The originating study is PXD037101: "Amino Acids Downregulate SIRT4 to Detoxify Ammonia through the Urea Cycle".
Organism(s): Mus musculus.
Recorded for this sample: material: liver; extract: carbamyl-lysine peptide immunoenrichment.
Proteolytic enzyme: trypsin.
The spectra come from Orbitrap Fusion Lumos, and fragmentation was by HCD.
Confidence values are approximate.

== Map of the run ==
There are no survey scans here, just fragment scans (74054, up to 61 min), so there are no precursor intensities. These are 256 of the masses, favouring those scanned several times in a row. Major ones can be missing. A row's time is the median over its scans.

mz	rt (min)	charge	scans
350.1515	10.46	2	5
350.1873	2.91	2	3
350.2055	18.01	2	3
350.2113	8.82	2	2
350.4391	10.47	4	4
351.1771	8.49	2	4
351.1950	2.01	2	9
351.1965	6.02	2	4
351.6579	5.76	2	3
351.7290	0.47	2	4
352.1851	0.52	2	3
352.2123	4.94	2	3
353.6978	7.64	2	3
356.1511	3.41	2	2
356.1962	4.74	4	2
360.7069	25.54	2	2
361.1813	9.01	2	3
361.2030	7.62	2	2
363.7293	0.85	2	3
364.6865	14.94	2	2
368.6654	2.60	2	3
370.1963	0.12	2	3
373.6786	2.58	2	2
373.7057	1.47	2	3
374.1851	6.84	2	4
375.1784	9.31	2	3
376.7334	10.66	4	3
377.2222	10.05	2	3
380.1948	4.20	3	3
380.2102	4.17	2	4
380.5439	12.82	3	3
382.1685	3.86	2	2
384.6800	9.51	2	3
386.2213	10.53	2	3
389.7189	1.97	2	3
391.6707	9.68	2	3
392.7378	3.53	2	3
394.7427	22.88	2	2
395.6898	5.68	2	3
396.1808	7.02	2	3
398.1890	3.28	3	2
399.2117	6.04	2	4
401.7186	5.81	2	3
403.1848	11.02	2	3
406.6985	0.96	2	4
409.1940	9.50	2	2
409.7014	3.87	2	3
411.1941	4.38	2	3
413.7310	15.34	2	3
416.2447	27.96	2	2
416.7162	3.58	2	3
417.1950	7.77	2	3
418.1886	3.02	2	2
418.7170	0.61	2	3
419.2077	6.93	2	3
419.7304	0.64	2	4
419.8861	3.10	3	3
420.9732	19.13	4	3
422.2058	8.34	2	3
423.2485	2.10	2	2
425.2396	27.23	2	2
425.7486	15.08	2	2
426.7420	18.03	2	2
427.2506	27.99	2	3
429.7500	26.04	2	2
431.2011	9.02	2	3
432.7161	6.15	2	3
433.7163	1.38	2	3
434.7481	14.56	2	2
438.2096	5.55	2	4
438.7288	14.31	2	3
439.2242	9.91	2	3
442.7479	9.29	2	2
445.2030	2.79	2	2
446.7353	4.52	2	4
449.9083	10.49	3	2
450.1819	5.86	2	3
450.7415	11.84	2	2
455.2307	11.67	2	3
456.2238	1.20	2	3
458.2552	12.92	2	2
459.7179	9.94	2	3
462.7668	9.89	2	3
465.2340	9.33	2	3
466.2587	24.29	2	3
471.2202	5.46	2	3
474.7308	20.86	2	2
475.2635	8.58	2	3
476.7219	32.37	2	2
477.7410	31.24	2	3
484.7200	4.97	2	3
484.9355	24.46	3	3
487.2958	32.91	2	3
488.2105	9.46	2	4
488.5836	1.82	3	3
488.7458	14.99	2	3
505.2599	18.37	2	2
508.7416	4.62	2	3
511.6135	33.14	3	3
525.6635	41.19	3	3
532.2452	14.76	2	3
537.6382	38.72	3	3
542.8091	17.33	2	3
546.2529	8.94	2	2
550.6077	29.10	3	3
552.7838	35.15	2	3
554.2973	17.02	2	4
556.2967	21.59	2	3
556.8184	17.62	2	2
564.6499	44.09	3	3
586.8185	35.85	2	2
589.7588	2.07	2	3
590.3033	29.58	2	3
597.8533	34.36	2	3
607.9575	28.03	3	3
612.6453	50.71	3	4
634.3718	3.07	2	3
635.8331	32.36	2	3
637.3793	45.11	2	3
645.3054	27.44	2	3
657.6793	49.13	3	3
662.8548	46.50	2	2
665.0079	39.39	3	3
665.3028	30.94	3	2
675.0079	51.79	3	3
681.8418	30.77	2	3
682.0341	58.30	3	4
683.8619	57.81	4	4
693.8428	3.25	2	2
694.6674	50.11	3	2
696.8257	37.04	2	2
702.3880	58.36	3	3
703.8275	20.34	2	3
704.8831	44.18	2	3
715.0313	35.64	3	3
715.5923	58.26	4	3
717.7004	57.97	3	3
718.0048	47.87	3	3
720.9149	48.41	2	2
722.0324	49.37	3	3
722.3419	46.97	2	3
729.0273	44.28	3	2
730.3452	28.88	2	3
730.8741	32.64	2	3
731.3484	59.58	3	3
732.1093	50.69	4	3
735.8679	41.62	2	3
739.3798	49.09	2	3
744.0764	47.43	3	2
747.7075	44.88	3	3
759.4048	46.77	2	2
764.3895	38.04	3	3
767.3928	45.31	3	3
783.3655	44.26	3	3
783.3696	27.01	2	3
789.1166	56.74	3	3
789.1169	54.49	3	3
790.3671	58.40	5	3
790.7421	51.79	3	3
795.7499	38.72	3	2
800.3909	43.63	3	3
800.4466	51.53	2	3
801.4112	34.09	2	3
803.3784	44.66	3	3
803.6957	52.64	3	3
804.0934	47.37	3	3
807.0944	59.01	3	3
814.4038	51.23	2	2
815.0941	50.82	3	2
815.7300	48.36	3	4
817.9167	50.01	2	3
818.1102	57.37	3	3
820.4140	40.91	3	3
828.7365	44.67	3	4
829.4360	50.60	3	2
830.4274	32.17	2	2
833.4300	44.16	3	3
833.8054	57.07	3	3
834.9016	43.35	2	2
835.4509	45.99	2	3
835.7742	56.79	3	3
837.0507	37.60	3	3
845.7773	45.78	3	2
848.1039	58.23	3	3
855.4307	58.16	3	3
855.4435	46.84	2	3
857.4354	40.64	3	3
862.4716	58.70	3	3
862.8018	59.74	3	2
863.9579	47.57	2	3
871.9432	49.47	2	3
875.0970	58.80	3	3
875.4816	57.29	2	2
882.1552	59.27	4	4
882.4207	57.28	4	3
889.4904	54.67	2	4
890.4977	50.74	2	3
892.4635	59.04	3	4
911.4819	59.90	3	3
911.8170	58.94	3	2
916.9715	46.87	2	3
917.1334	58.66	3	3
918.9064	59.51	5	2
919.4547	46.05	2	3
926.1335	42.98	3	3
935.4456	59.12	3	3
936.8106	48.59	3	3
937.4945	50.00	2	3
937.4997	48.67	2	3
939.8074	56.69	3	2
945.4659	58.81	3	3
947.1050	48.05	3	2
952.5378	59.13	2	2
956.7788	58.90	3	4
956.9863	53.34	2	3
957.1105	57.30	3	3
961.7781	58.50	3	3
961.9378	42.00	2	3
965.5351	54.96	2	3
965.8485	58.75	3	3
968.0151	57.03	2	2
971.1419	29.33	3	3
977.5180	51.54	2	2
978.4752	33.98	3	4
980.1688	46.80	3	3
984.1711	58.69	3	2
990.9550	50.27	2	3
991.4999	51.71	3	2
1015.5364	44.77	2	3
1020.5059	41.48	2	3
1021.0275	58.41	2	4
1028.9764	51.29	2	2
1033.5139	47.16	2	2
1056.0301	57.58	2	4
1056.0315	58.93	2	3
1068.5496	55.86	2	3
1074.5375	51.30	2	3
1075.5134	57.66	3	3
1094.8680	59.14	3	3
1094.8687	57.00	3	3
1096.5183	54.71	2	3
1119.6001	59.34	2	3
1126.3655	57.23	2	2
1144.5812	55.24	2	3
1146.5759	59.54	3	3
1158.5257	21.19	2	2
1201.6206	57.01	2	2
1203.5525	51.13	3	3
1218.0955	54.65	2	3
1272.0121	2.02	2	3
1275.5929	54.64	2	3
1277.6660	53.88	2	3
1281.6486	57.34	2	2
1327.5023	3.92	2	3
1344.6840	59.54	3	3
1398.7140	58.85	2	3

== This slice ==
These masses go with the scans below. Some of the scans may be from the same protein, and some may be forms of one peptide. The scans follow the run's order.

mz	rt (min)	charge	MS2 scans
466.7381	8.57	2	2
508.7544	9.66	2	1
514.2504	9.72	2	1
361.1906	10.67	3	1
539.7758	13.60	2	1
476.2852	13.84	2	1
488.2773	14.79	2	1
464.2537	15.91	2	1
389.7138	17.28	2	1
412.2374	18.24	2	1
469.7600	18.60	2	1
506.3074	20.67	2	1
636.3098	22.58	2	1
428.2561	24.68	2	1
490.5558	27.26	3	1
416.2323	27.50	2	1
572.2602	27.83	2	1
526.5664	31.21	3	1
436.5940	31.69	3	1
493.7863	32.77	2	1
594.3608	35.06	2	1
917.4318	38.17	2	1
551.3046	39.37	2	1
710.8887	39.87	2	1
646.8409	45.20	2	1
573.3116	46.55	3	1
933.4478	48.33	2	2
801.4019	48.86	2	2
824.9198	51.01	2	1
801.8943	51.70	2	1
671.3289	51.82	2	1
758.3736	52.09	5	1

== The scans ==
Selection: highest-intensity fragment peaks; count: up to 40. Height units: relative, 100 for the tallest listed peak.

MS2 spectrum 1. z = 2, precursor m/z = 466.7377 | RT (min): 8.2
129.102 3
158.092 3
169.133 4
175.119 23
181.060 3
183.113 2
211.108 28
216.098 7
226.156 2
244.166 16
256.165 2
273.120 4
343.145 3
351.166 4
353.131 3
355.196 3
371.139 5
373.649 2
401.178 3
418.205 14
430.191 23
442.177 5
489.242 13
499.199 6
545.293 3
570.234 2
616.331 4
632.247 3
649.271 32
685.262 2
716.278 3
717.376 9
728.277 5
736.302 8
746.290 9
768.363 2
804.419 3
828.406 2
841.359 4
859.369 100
Interpreted peaks: y2 +PK 244.166, y5 +TAE 545.293, y6 +A 616.331, y7 +T 717.376, b2 +SQ 216.098, y1-H2O 129.102, y2-H2O 226.156, y3-H2O 355.196, y8-NH3 828.406
What it could be:
- SQTATAEPK	highly likely

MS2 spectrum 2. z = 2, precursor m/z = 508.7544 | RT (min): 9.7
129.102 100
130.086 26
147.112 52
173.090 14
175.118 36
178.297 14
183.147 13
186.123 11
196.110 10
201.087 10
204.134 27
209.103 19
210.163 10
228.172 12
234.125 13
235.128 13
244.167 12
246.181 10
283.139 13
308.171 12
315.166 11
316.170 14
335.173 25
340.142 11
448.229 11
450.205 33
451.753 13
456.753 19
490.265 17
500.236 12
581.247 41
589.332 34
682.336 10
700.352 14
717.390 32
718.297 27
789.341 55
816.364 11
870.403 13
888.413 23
Interpreted peaks: y1 +K 147.112, y3 +GM 335.173, y4 +N(deam) 450.205, y5 +M 581.247, y6 +H 718.297, y7 +A 789.341, y8 +V 888.413, b2 +KV 228.172, b6 682.336, b8 +GM 870.403, y1-H2O 129.102, y1-NH3 130.086, b2-H2O 210.163, p-NH3^2 500.236, internal-VAH 308.171
What it could be:
- KVAHMN(deam)GMK	almost certain

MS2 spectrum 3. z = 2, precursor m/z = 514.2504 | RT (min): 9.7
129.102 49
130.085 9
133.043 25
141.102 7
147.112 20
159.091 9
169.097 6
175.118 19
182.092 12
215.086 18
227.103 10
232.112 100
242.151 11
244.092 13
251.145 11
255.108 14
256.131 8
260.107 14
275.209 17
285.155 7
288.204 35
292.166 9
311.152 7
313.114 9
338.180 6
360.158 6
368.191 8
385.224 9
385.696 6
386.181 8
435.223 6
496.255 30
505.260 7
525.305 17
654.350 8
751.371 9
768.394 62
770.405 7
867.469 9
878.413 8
Interpreted peaks: y1 +K 147.112, y2 +K 275.209, y4 +SY 525.305, y5 +E 654.350, y6 +N 768.394, y7 +V 867.469, b2 +C(cam)V 260.107, y1-H2O 129.102, y1-NH3 130.085, y6-NH3 751.371, a1 133.043, a2 232.112, internal-NE 244.092, internal-YK 292.166
What it could be:
- C(cam)VNESYKK	highly likely

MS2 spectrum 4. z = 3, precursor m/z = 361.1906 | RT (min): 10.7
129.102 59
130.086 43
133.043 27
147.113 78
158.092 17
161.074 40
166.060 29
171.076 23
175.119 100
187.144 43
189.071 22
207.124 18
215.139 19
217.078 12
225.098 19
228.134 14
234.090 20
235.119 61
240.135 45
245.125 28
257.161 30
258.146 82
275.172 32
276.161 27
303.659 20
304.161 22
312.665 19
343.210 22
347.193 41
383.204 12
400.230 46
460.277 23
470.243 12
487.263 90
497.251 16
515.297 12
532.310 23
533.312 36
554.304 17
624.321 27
Interpreted peaks: -
What it could be: unidentified

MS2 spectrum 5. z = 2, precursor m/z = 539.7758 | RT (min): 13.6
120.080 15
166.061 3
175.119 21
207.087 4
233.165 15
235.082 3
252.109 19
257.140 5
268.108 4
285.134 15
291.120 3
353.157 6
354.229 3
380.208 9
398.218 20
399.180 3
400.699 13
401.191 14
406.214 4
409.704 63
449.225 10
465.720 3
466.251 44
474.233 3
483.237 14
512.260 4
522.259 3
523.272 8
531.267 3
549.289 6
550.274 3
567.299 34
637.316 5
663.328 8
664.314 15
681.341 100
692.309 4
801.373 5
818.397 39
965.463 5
Interpreted peaks: y1 +R 175.119, y4 +PGH 466.251, y5 +T 567.299, y6 +N 681.341, y7 +H 818.397, y7^2 409.704, y8 +F 965.463, y8^2 483.237, b3 +LFH 398.218, b4 +N 512.260, y4-NH3 449.225, y5-H2O 549.289, y5-NH3 550.274, y6-H2O 663.328, y6-NH3 664.314, y7-NH3 801.373, y7-H2O^2 400.699, y7-NH3^2 401.191, y8-H2O^2 474.233, b3-H2O 380.208, a2 233.165, p-NH3^2 531.267, internal-HN 252.109, internal-FH-CO 257.140, internal-FH 285.134, internal-HNT 353.157, internal-FHN 399.180, imm(F) 120.080
What it could be:
- LFHNTPGHR	highly likely

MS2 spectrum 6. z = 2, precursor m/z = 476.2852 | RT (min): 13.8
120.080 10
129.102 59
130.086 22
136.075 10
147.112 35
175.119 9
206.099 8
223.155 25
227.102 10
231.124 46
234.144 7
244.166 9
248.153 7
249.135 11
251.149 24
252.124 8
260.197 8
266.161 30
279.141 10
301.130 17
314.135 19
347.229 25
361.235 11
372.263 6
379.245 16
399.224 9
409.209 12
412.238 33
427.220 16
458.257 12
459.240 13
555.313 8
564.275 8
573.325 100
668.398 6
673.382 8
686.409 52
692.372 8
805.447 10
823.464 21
Interpreted peaks: y1 +K 147.112, y2 +L 260.197, y3 +S 347.229, y5 +PE 573.325, y6 +L 686.409, y7 +H 823.464, y7^2 412.238, b2 +KH 266.161, b3 +L 379.245, b6 +PES 692.372, y1-H2O 129.102, y1-NH3 130.086, y4-H2O 458.257, y5-H2O 555.313, y6-H2O 668.398, b2-H2O 248.153, b2-NH3 249.135, b3-H2O 361.235, internal-HL-CO 223.155, internal-PE 227.102, internal-HL 251.149, internal-PES 314.135, internal-LPES 427.220
What it could be:
- KHLPESLK	almost certain

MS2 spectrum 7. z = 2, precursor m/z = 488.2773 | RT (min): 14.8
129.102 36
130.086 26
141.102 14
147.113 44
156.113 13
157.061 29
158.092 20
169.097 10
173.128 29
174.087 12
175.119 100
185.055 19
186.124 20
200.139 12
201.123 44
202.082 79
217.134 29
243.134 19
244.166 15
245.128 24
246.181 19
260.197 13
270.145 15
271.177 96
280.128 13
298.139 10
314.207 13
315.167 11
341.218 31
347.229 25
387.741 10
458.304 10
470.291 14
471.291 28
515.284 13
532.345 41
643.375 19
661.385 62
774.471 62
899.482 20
Interpreted peaks: y1 +K 147.113, y2 +L 260.197, y3 +S 347.229, y4 +K(cam) 532.345, y5 +E 661.385, y6 +L 774.471, y6^2 387.741, b2 +SN 202.082, b3 +L 315.167, y1-H2O 129.102, y1-NH3 130.086, y5-H2O 643.375, b2-NH3 185.055, b3-NH3 298.139, a2 174.087, internal-LEK(cam)S 515.284
What it could be:
- SNLEK(cam)SLK	highly likely

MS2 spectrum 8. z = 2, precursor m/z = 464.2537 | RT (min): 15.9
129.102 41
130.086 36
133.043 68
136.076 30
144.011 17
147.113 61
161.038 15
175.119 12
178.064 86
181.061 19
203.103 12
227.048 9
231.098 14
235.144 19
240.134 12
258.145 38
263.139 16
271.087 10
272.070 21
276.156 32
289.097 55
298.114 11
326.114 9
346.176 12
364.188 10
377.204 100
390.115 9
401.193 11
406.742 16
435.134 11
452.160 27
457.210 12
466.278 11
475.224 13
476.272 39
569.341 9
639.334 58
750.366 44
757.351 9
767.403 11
Interpreted peaks: y1 +R 175.119, y5 569.341, y7^2 +RS 406.742, b7^2 377.204, y6-NH3 639.334
What it could be:
- DRSPSPLR	highly likely

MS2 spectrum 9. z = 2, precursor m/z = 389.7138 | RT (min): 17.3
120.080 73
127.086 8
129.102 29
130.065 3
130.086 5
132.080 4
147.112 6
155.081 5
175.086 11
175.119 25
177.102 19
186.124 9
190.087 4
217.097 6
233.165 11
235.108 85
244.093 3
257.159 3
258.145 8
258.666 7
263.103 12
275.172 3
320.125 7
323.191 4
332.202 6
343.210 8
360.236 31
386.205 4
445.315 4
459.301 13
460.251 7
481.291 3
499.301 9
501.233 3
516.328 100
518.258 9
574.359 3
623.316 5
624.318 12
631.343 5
Interpreted peaks: y1 +R 175.119, y3 +GK 360.236, y4 +V 459.301, y5 +G 516.328, y5^2 258.666, y6^2 +F 332.202, b2 +DF 263.103, b3 +G 320.125, y3-NH3 343.210, y5-NH3 499.301, a2 235.108, internal-GK 186.124, imm(F) 120.080
What it could be:
- DFGVGKR	almost certain

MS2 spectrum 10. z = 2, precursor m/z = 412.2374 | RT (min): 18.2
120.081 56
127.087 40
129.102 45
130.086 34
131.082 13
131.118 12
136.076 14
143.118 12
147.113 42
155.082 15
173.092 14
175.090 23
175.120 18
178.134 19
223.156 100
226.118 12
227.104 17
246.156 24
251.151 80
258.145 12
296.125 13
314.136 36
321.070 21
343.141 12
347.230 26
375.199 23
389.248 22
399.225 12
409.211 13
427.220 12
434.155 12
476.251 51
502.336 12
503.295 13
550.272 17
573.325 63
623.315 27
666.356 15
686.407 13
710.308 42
Against scan 6, the neutral mass is about 128.10 Da lighter. Recurring here: scan 6's y1, y3, y5 and y6. Shifted by that mass: that scan's b3 to 251.151 (b2 here).
Interpreted peaks: y1 +K 147.113, y3 +SL 347.230, y5 +PE 573.325, y6 +L 686.407, b2 +HL 251.151, y1-H2O 129.102, y1-NH3 130.086, a2 223.156, internal-PES-H2O 296.125, internal-PES 314.136, internal-LPES 427.220
What it could be:
- HLPESLK	almost certain

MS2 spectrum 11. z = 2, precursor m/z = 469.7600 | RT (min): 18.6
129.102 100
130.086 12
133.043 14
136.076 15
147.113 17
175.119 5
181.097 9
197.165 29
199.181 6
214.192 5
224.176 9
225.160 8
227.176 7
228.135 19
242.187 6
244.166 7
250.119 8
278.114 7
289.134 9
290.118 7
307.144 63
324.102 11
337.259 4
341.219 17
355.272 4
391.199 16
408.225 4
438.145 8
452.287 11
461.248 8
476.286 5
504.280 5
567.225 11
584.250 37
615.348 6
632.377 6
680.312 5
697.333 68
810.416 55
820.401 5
Interpreted peaks: y1 +K 147.113, y2 +C(cam) 307.144, y4 +NY 584.250, y5 +L 697.333, y6 +L 810.416, b2 +KL 242.187, b3 +L 355.272, b5 +NY 632.377, y1-H2O 129.102, y1-NH3 130.086, y2-H2O 289.134, y2-NH3 290.118, y4-NH3 567.225, y5-NH3 680.312, b2-H2O 224.176, b2-NH3 225.160, b3-H2O 337.259, b4-NH3 452.287, b5-NH3 615.348, a2 214.192, p-NH3^2 461.248, internal-LL-CO 199.181, internal-LL 227.176, internal-LN 228.135, internal-NY-CO 250.119, internal-NY 278.114, internal-YC(cam) 324.102, internal-LLN 341.219, internal-LNY 391.199, internal-NYC(cam) 438.145, internal-LLNY 504.280, imm(C(cam)) 133.043, imm(Y) 136.076
What it could be:
- KLLNYC(cam)K	almost certain

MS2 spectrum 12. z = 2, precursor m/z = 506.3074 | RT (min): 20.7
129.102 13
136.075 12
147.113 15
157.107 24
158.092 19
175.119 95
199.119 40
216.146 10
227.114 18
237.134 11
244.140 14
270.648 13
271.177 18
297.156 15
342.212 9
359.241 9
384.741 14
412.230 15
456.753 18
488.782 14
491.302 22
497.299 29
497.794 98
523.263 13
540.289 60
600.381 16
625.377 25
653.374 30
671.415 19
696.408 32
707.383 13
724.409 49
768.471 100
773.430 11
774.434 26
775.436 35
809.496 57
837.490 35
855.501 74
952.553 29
Interpreted peaks: y1 +R 175.119, y3 +AL 359.241, y5 +QI 600.381, y6 +A 671.415, y7 +P 768.471, y7^2 384.741, y8 +S 855.501, b2 +RS 244.140, b4 +PA 412.230, b5 +Q 540.289, b5^2 270.648, b6 +I 653.374, b7 +A 724.409, b8 +L 837.490, y1-H2O 157.107, y1-NH3 158.092, y2-NH3 271.177, y3-NH3 342.212, b2-NH3 227.114, b5-NH3 523.263, b7-NH3 707.383, a2 216.146, a6 625.377, a8 809.496, p-H2O^2 497.299, p-NH3^2 497.794, internal-PAQ 297.156
What it could be:
- RSPAQIALR	almost certain

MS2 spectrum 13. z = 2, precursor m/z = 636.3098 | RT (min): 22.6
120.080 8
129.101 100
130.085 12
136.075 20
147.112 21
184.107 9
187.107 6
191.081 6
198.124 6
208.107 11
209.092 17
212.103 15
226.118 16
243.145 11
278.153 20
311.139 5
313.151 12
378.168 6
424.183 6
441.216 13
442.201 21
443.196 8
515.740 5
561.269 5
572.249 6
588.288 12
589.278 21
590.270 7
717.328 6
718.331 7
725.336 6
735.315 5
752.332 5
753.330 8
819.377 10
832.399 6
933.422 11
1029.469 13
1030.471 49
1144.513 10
Interpreted peaks: y1 +K 147.112, y2 +M 278.153, y3 +Y 441.216, y4 +F 588.288, y5 +E 717.328, y8 +PNT 1029.469, b2 +KN 243.145, y1-H2O 129.101, y1-NH3 130.085, b2-NH3 226.118, internal-PNT 313.151, internal-TEF 378.168, imm(F) 120.080, imm(Y) 136.075
What it could be:
- KNPNTEFYMK	almost certain

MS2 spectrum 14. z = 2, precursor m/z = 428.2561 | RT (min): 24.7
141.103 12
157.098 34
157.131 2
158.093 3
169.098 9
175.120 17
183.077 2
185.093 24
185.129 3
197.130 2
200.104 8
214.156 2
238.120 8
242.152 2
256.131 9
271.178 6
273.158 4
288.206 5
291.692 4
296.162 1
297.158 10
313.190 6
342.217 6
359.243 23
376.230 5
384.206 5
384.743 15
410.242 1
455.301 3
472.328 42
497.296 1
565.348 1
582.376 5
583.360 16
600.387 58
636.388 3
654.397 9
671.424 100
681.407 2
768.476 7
Compared with scan 12, the neutral mass is about 156.10 Da lighter. Shared peaks include scan 12's y1, y3, y5, y6, y7 and y7^2. Shifted by that mass: that scan's b4 to 256.131 (b3 here).
Interpreted peaks: y1 +R 175.120, y2 +L 288.206, y3 +A 359.243, y4 +I 472.328, y5 +Q 600.387, y6 +A 671.424, y7 +P 768.476, y7^2 384.743, b2 +SP 185.093, b3 +A 256.131, y1-NH3 158.093, y2-NH3 271.178, y3-NH3 342.217, y4-NH3 455.301, y5-NH3 583.360, y6-NH3 654.397, y7-NH3^2 376.230, b3-H2O 238.120, a2 157.098, internal-PA-CO 141.103, internal-PA 169.098, internal-IA 185.129, internal-AQ 200.104, internal-QI-CO 214.156, internal-QI 242.152, internal-PAQ 297.158, internal-AQI 313.190, internal-PAQI 410.242
What it could be:
- SPAQIALR	almost certain

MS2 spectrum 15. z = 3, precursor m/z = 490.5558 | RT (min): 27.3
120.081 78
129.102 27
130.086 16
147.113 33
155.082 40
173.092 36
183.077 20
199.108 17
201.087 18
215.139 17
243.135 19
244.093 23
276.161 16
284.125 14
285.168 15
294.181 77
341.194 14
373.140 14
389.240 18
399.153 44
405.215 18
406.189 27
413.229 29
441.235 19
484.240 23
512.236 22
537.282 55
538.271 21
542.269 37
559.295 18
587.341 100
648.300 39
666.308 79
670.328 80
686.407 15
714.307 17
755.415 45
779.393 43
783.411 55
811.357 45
Interpreted peaks: y1 +K 147.113, y3 +HG 341.194, y6 +EDE 714.307, y7 +P 811.357, b2 +PG 155.082, b3 +E 284.125, b4 +D 399.153, b5 +L 512.236, y1-H2O 129.102, y1-NH3 130.086, a5 484.240, imm(F) 120.081
What it could be:
- PGEDLFPEDEHGK	almost certain

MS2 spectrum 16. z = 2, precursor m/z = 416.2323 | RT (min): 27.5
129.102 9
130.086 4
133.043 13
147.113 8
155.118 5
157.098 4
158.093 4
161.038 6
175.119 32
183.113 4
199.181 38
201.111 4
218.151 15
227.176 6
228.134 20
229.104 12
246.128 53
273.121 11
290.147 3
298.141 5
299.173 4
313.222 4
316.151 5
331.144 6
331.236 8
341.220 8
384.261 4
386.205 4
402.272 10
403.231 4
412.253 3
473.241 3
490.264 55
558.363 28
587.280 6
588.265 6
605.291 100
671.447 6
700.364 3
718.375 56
Interpreted peaks: y1 +R 175.119, y2 +D 290.147, y3 +L 403.231, y4 +S 490.264, y5 +D 605.291, y6 +L 718.375, b2 +IL 227.176, y1-NH3 158.093, y2-NH3 273.121, y3-NH3 386.205, y4-NH3 473.241, y5-H2O 587.280, y5-NH3 588.265, y6-H2O 700.364, a2 199.181, internal-LDS-H2O 298.141, internal-LDS 316.151
What it could be:
- ILDSLDR	almost certain
Likely interfering peptide: C(cam)LGVALAK/2 at m/z 416.24, with y1 147.113, y2 218.151, b3 331.144, y3 331.236, y4 402.272, y6 558.363, y7 671.447

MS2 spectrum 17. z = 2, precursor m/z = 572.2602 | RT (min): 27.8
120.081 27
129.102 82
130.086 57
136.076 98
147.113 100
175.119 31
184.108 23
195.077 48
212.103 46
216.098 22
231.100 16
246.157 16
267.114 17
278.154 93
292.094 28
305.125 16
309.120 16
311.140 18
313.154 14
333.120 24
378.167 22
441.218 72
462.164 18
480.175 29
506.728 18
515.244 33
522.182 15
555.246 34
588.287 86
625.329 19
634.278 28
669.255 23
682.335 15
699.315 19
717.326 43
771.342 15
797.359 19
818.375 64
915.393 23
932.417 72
Relative to scan 13, the neutral mass is about 128.10 Da lighter. The peaks in common include that scan's y1, y2, y3, y4 and y5.
Interpreted peaks: y1 +K 147.113, y2 +M 278.154, y3 +Y 441.218, y4 +F 588.287, y5 +E 717.326, y6 +T 818.375, y7 +N 932.417, y8^2 +P 515.244, b2 +NP 212.103, y1-H2O 129.102, y1-NH3 130.086, y5-H2O 699.315, y7-NH3 915.393, y8-NH3^2 506.728, b2-NH3 195.077, b3-NH3 309.120, a2 184.108, internal-NT 216.098, internal-TE 231.100, internal-FY 311.140, internal-PNT 313.154, internal-TEF 378.167, imm(F) 120.081, imm(Y) 136.076
What it could be:
- NPNTEFYMK	almost certain

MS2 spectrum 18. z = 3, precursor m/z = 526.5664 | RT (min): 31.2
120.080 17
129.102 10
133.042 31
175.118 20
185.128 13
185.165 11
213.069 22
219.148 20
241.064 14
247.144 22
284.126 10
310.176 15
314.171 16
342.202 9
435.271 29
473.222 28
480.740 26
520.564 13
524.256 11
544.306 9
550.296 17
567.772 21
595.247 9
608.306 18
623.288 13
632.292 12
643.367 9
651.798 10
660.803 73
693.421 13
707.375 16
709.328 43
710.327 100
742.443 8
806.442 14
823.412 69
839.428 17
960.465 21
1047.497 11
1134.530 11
Interpreted peaks: y1 +R 175.118, y3 +FI 435.271, y4 +D 550.296, y5 +C(cam) 710.327, y6 +I 823.412, y7 +H 960.465, y7^2 480.740, y8 +S 1047.497, y8^2 524.256, y9 +S 1134.530, y9^2 567.772, y10^2 +E 632.292, y11^2 +G 660.803, y12^2 +P 709.328, y12^3 473.222, y10-H2O^2 623.288, y11-H2O^2 651.798, a1 133.042, p-H2O^3 520.564, internal-PGE 284.126, internal-PGESSH 595.247, imm(F) 120.080
What it could be:
- C(cam)PGESSHIC(cam)DFIR	almost certain

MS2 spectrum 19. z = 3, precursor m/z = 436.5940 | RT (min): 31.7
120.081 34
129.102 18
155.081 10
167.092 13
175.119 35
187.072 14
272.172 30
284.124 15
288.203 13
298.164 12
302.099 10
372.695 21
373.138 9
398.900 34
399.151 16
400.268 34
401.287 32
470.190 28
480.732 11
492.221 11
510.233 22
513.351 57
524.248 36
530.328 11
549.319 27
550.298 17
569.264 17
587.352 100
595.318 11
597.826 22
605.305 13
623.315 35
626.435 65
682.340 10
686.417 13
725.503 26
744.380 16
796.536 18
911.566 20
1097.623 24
Interpreted peaks: y1 +R 175.119, y2 +P 272.172, y3 +K 400.268, y4 +L 513.351, y5 +L 626.435, y6 +V 725.503, y7 +A 796.536, y8 +D 911.566, y10 +GE 1097.623, y10^2 549.319, y11^3 +P 398.900, b7 682.340, internal-PGE 284.124, internal-GED 302.099, internal-GEDA 373.138, internal-PGED 399.151, internal-PGEDA 470.190
What it could be:
- IPGEDAVLLKPR	almost certain

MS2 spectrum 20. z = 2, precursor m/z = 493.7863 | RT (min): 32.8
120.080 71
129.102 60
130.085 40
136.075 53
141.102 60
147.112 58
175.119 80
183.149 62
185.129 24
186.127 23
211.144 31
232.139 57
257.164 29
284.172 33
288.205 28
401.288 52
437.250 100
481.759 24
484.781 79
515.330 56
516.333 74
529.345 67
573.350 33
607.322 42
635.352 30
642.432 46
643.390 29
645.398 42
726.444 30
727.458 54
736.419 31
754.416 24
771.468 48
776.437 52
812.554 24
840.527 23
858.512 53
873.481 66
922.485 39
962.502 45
Interpreted peaks: y1 +R 175.119, y2 +L 288.205, y3 +L 401.288, y4 +Q 529.345, y5 +L 642.432, y6 +E 771.468, y7 +S 858.512, p-H2O^2 484.781
What it could be:
- QSELQLLR	almost certain

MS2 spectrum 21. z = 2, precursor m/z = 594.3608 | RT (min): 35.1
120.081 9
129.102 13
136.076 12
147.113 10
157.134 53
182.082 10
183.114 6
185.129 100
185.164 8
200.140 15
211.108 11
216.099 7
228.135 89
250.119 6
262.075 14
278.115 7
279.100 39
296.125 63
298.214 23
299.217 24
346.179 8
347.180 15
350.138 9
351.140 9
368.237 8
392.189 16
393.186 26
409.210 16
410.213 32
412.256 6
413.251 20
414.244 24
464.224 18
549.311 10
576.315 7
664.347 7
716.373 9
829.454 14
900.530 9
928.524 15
Interpreted peaks: y1 +K 147.113, b6 716.373, b7 +L 829.454, b8 +V 928.524, y1-H2O 129.102, a8 900.530, imm(Y) 136.076
What it could be:
- YRPGLELVLK	highly likely

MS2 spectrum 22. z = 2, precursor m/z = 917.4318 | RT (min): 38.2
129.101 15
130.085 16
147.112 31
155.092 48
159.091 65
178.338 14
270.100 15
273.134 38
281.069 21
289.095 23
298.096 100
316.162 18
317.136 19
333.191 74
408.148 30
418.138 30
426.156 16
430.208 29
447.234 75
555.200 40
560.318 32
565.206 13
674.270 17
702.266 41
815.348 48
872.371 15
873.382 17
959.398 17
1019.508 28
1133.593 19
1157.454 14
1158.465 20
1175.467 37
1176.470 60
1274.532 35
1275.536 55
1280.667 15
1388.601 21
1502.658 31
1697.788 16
Interpreted peaks: y1 +K 147.112, y2 +W 333.191, y3 +N 447.234, y4 +I 560.318, y9 1019.508, b2 +HC(cam) 298.096, b3 +Q 426.156, b4 +E 555.200, b5 +F 702.266, b6 +L 815.348, b7 +G 872.371, b8 +S 959.398, b10 +SE 1175.467, b11 +V 1274.532, y1-H2O 129.101, y1-NH3 130.085, y2-NH3 316.162, y3-NH3 430.208, b3-H2O 408.148, b10-H2O 1157.454, b10-NH3 1158.465, a2 270.100, a5 674.270, internal-C(cam)Q 289.095, internal-C(cam)QE 418.138, internal-C(cam)QEF 565.206, imm(W) 159.091, b11 isotope 1275.536
What it could be:
- HC(cam)QEFLGSSEVINWK	almost certain

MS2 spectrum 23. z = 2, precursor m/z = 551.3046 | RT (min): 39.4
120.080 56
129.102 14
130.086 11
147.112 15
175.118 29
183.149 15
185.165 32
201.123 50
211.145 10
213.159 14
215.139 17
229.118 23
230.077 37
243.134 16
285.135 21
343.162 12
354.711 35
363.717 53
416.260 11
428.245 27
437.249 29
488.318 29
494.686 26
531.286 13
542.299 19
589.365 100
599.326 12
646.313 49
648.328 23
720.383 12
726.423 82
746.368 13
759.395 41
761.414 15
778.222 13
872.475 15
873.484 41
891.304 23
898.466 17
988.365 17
Interpreted peaks: y1 +R 175.118, y4 +SIL 488.318, y5 +T 589.365, y6 +H 726.423, y6^2 363.717, y7 +F 873.484, y7^2 437.249, b2 +DL 229.118, y6-H2O^2 354.711, y7-H2O^2 428.245, a2 201.123, p-H2O^2 542.299, internal-FH 285.135, imm(F) 120.080
What it could be:
- DLFHTSILR	almost certain
Likely interfering peptide: DNLIDDLQR/2 at m/z 551.28, with b2 230.077, b3 343.162, y3 416.260, y4 531.286, y5 646.313, y6 759.395, y7 872.475

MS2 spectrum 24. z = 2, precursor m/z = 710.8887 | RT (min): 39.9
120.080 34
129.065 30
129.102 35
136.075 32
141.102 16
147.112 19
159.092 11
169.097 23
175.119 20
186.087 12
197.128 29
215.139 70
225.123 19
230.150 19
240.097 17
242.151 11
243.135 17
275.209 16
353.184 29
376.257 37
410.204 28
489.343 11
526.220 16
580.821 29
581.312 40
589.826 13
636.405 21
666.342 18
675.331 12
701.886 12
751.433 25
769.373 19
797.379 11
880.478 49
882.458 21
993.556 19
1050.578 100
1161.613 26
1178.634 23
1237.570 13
Interpreted peaks: y1 +K 147.112, y2 +K 275.209, y3 +T 376.257, y4 +I 489.343, y5 +F 636.405, y6 +D 751.433, y7 +E 880.478, y8 +L 993.556, y9 +G 1050.578, y10 +Q 1178.634, y10^2 589.826, b2 +EL 243.135, y1-H2O 129.102, y10-NH3 1161.613, y10-H2O^2 580.821, y10-NH3^2 581.312, b2-H2O 225.123, b3-H2O 353.184, b4-H2O 410.204, a2 215.139, p-H2O^2 701.886, internal-QG 186.087, internal-TK 230.150, internal-LQ 242.151, imm(F) 120.080
What it could be:
- ELQGLEDFITKK	almost certain

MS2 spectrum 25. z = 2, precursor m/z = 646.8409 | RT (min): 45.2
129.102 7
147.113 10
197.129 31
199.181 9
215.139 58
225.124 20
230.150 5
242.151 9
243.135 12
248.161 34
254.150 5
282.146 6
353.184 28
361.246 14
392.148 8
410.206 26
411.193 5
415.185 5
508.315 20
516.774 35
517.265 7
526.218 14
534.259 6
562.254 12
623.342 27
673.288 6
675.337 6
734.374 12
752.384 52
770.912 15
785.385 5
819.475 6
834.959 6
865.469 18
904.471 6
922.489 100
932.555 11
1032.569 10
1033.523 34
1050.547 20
Compared with scan 24, this peptide measures about 128.10 Da lighter. The peaks in common include that scan's b2 and y1. Shifted by that mass: that scan's y3 to 248.161 (y2 here), y4 to 361.246 (y3 here), y5 to 508.315 (y4 here), y6 to 623.342 (y5 here), y7 to 752.384 (y6 here).
Interpreted peaks: y1 +K 147.113, y2 +T 248.161, y3 +I 361.246, y4 +F 508.315, y5 +D 623.342, y6 +E 752.384, y7 +L 865.469, y8 +G 922.489, y9 +Q 1050.547, b2 +EL 243.135, y1-H2O 129.102, y2-H2O 230.150, y6-H2O 734.374, y8-H2O 904.471, y9-NH3 1033.523, y9-H2O^2 516.774, y9-NH3^2 517.265, b2-H2O 225.124, b3-H2O 353.184, b4-H2O 410.206, b4-NH3 411.193, a2 215.139, internal-LQ 242.151, internal-EDF 392.148, internal-GLED 415.185
What it could be:
- ELQGLEDFITK	almost certain

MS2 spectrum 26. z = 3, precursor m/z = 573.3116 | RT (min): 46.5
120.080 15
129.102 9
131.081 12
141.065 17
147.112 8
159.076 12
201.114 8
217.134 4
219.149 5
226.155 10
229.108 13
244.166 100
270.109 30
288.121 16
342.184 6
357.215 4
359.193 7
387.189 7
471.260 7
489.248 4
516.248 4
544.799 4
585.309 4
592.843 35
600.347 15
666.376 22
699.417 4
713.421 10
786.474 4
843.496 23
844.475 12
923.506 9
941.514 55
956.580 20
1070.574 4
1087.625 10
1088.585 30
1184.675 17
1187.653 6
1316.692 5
Interpreted peaks: y1 +K 147.112, y2 +P 244.166, y3 +D 359.193, y7 786.474, y8 +G 843.496, y9 +L 956.580, y10 +M 1087.625, y11 +P 1184.675, y11^2 592.843, y12^2 +F 666.376, b2 +GT 159.076, b3 +E 288.121, b4 +V 387.189, y1-H2O 129.102, y2-H2O 226.155, b2-H2O 141.065, b3-H2O 270.109, b5-H2O 516.248, a2 131.081, internal-PML 342.184, internal-LKD 357.215, internal-PMLGSV 585.309, imm(F) 120.080
What it could be:
- GTEVFPMLGSVLKDPK	almost certain

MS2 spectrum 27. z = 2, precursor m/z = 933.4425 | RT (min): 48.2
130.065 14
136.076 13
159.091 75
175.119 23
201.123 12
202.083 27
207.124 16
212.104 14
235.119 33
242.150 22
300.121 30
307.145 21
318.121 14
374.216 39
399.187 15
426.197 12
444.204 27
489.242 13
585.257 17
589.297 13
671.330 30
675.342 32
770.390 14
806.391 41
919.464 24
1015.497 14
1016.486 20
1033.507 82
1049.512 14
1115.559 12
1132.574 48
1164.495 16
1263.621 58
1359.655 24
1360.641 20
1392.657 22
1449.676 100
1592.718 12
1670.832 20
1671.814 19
Interpreted peaks: y1 +R 175.119, y3 +AQ 374.216, y4 +D 489.242, y6 +SV 675.342, y7 +M 806.391, y8 +L 919.464, y9 +N 1033.507, y10 +V 1132.574, y11 +M 1263.621, y12 +E 1392.657, y13 +G 1449.676, y9-H2O 1015.497, y9-NH3 1016.486, y10-NH3 1115.559, b3-H2O 300.121, b4-H2O 399.187, b6-H2O 585.257, internal-TV 201.123
What it could be:
- ESTVGEMVNLMSVDAQR	almost certain

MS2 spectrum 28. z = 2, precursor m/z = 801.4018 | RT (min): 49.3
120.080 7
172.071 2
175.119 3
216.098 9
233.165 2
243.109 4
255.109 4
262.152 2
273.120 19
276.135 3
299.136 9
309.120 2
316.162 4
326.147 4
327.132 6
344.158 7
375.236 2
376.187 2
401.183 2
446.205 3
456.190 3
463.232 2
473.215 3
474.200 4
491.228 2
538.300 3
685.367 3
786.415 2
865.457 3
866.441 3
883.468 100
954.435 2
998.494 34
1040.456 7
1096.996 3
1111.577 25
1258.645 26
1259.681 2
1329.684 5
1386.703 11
Interpreted peaks: y1 +R 175.119, y2 +S 262.152, y3 +L 375.236, y4 +Y 538.300, y5 +F 685.367, y6 +T 786.415, y7 +P 883.468, y8 +D 998.494, y9 +I 1111.577, y10 +F 1258.645, y11 +A 1329.684, y12 +G 1386.703, b2 +TN 216.098, b3 +G 273.120, b4 +A 344.158, b5 +F 491.228, y7-H2O 865.457, y7-NH3 866.441, b3-H2O 255.109, b4-H2O 326.147, b4-NH3 327.132, b5-H2O 473.215, b5-NH3 474.200, a4 316.162, a5 463.232, internal-NG 172.071, internal-NGA 243.109, internal-GAF 276.135, internal-FID 376.187, imm(F) 120.080
What it could be:
- TNGAFIDPTFYLSR	almost certain

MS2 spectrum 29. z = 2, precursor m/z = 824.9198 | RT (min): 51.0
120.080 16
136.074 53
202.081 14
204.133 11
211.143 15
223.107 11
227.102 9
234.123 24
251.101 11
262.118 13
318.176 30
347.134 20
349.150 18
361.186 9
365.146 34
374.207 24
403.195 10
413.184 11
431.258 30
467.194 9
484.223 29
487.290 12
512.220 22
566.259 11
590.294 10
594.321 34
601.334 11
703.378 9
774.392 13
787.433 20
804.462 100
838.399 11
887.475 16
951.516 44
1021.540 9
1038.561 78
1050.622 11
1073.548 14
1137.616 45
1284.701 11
Interpreted peaks: y2 +GK 204.133, y3 +N 318.176, y4 +L 431.258, y5 +Y 594.321, y7 +PL 804.462, y8 +F 951.516, y9 +S 1038.561, y10 +V 1137.616, y11 +F 1284.701, b2 +YS 251.101, b3 +N 365.146, b4 +F 512.220, y7-NH3 787.433, y9-NH3 1021.540, b3-H2O 347.134, a2 223.107, internal-SN 202.081, internal-PL 211.143, internal-NF-CO 234.123, internal-NF 262.118, internal-SNF 349.150, internal-NFV 361.186, internal-PLY 374.207, internal-PLYL 487.290, internal-PLYLN 601.334, imm(F) 120.080, imm(Y) 136.074
What it could be:
- YSNFVSFPLYLNGK	almost certain

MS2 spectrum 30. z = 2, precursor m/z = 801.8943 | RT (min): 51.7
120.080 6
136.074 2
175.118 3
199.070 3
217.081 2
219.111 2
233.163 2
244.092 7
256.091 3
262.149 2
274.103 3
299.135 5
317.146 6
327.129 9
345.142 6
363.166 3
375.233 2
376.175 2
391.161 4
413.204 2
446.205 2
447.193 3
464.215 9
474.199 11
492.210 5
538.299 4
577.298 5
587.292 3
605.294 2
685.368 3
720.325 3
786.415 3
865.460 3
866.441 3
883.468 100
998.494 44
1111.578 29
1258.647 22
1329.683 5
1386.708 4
Against scan 28, this peptide measures about 0.99 Da heavier. The peaks in common include scan 28's y5, y6, y7, y8, y9, y10, y11 and y12. Shifted by that mass: scan 28's b2 to 217.081, b3 to 274.103, b4 to 345.142, b5 to 492.210.
Interpreted peaks: y1 +R 175.118, y2 +S 262.149, y3 +L 375.233, y4 +Y 538.299, y5 +F 685.368, y6 +T 786.415, y7 +P 883.468, y8 +D 998.494, y9 +I 1111.578, y10 +F 1258.647, y11 +A 1329.683, y12 +G 1386.708, b2 +TN(deam) 217.081, b3 +G 274.103, b4 +A 345.142, b5 +F 492.210, b6 +I 605.294, b7 +D 720.325, y7-H2O 865.460, y7-NH3 866.441, b2-H2O 199.070, b3-H2O 256.091, b4-H2O 327.129, b5-H2O 474.199, a4 317.146, a5 464.215, a6 577.298, internal-AF 219.111, internal-N(deam)GA 244.092, internal-N(deam)GAF 391.161, imm(F) 120.080, imm(Y) 136.074
What it could be:
- TN(deam)GAFIDPTFYLSR	almost certain

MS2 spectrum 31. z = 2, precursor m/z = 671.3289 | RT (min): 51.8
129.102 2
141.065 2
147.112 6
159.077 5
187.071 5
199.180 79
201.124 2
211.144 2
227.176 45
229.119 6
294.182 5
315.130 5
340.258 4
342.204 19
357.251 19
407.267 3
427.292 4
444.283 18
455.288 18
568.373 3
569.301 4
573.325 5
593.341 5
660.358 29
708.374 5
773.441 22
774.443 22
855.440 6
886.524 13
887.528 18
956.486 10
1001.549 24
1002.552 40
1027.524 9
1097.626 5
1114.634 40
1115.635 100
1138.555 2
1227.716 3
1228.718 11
Interpreted peaks: y1 +K 147.112, y2 +F 294.182, y3 +L 407.267, y4 +W 593.341, y5 +D 708.374, y6 +F 855.440, y7 +T 956.486, y8 +A 1027.524, b2 +GE 187.071, b3 +Q 315.130, y1-H2O 129.102, y9-NH3 1138.555, a2 159.077
What it could be:
- GEQATFDWLFK	highly likely
Likely interfering peptide: IILDLISESPIK/2 at m/z 670.91, with b2 227.176, b3 340.258, y3 357.251, y4 444.283, b4 455.288, b5 568.373, y5 573.325, y6 660.358, y7 773.441, y8 886.524, y9 1001.549, y10 1114.634, y11 1227.716

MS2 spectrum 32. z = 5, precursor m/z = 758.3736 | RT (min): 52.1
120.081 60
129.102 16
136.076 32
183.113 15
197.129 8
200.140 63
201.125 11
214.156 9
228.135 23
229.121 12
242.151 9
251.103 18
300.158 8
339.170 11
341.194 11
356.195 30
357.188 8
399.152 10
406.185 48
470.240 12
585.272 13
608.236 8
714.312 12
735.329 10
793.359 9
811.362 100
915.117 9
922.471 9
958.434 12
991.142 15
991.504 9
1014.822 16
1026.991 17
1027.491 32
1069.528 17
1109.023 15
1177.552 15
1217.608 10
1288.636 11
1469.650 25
Relative to scan 15, the neutral mass is about 2318.19 Da heavier. The peaks in common include that scan's y3, y6 and y7.
Interpreted peaks: y3 +HGK 341.194, y4 +E 470.240, y5 +D 585.272, y6 +E 714.312, y7 +P 811.362, y7^2 406.185, y8 +F 958.434, y13 1469.650, y13^2 735.329, y18^2 1026.991, b2 +NL 228.135, b3 +Q 356.195, y1-H2O 129.102, y7-H2O 793.359, b3-NH3 339.170, a2 200.140, internal-PV 197.129, internal-LD-CO 201.125, internal-LQ-CO 214.156, internal-LD 229.121, internal-LQ 242.151, internal-ADL 300.158, internal-PGED 399.152, internal-PEDEH 608.236, imm(F) 120.081, imm(Y) 136.076, y18^2 isotope 1027.491
What it could be:
- NLQLDYADLYLIHYPVQMKPGEDLFPEDEHGK	highly likely

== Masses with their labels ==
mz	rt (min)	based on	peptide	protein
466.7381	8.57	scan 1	SQTATAEPK	Abcc3
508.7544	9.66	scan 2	KVAHMN(deam)GMK	Slc22a27
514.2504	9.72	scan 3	C(cam)VNESYKK	Ppt1
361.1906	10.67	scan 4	no label	-
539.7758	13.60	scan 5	LFHNTPGHR	Tbl2
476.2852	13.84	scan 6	KHLPESLK	Keg1
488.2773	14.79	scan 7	SNLEK(cam)SLK	Akr1c19
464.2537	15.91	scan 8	DRSPSPLR	Carhsp1
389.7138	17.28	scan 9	DFGVGKR	Cyp2a5 (or a close relative)
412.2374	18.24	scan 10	HLPESLK	Keg1
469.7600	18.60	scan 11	KLLNYC(cam)K	Akr1c19
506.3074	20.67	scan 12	RSPAQIALR	Akr1c19
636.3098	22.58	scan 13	KNPNTEFYMK	Cyp2a5 (or a close relative)
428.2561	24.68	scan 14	SPAQIALR	Akr1c19
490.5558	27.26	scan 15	PGEDLFPEDEHGK	Akr1c19
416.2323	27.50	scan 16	ILDSLDR	Akr1c19
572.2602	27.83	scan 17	NPNTEFYMK	Cyp2a5 (or a close relative)
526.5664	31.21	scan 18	C(cam)PGESSHIC(cam)DFIR	Ppt1
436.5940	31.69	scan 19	IPGEDAVLLKPR	Abcc3
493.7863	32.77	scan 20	QSELQLLR	Abcc3
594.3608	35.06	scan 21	YRPGLELVLK	Abcc3
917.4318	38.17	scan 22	HC(cam)QEFLGSSEVINWK	Keg1
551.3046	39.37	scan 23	DLFHTSILR	Slc22a27
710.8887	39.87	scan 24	ELQGLEDFITKK	Cyp2a5 (or a close relative)
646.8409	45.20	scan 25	ELQGLEDFITK	Cyp2a5 (or a close relative)
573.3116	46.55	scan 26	GTEVFPMLGSVLKDPK	Cyp2a5 (or a close relative)
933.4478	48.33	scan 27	ESTVGEMVNLMSVDAQR	Abcc3
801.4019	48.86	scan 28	TNGAFIDPTFYLSR	Cyp2a5 (or a close relative)
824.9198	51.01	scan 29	YSNFVSFPLYLNGK	Trap1
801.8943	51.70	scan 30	TN(deam)GAFIDPTFYLSR	Cyp2a5 (or a close relative)
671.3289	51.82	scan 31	GEQATFDWLFK	Cyp2a5 (or a close relative)
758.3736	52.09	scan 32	NLQLDYADLYLIHYPVQMKPGEDLFPEDEHGK	Akr1c19

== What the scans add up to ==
- Scans 1, 19, 20, 21 and 27: 5 peptides of ATP-binding cassette sub-family C member 3 (Abcc3, B2RX12). These scans cover residues 270-290, 402-418, 518-525 and 1294-1303 of its 1523 residues.
- Scans 2 and 23: 2 peptides of Solute carrier family 22 member 27 (Slc22a27, Q76M72). These scans cover residues 301-309 and 338-346 of its 551 residues.
- Scans 3 and 18: 2 peptides of Palmitoyl-protein thioesterase 1 (Ppt1, O88531). These scans cover residues 152-164 and 210-217 of its 306 residues.
- Scans 6, 10 and 22: 3 peptides of Glycine N-acyltransferase-like protein Keg1 (Keg1, Q9DCY0). These scans cover residues 19-26 and 84-98 of its 295 residues.
- Scans 7, 11, 12, 14, 15, 16 and 32: 7 peptides of Aldo-keto reductase family 1, member C19 (Akr1c19, G3X9Y6). These scans cover residues 97-136, 201-207, 250-258 and 295-301 of its 323 residues.
- Scans 9, 13, 17, 24, 25, 26, 28, 30 and 31: 8 peptides of Cytochrome P450 2A5 (Cyp2a5, P20852). These scans cover residues 102-112, 137-143, 163-176, 240-251, 280-289 and 388-403 of its 494 residues. Each could also come from a close relative.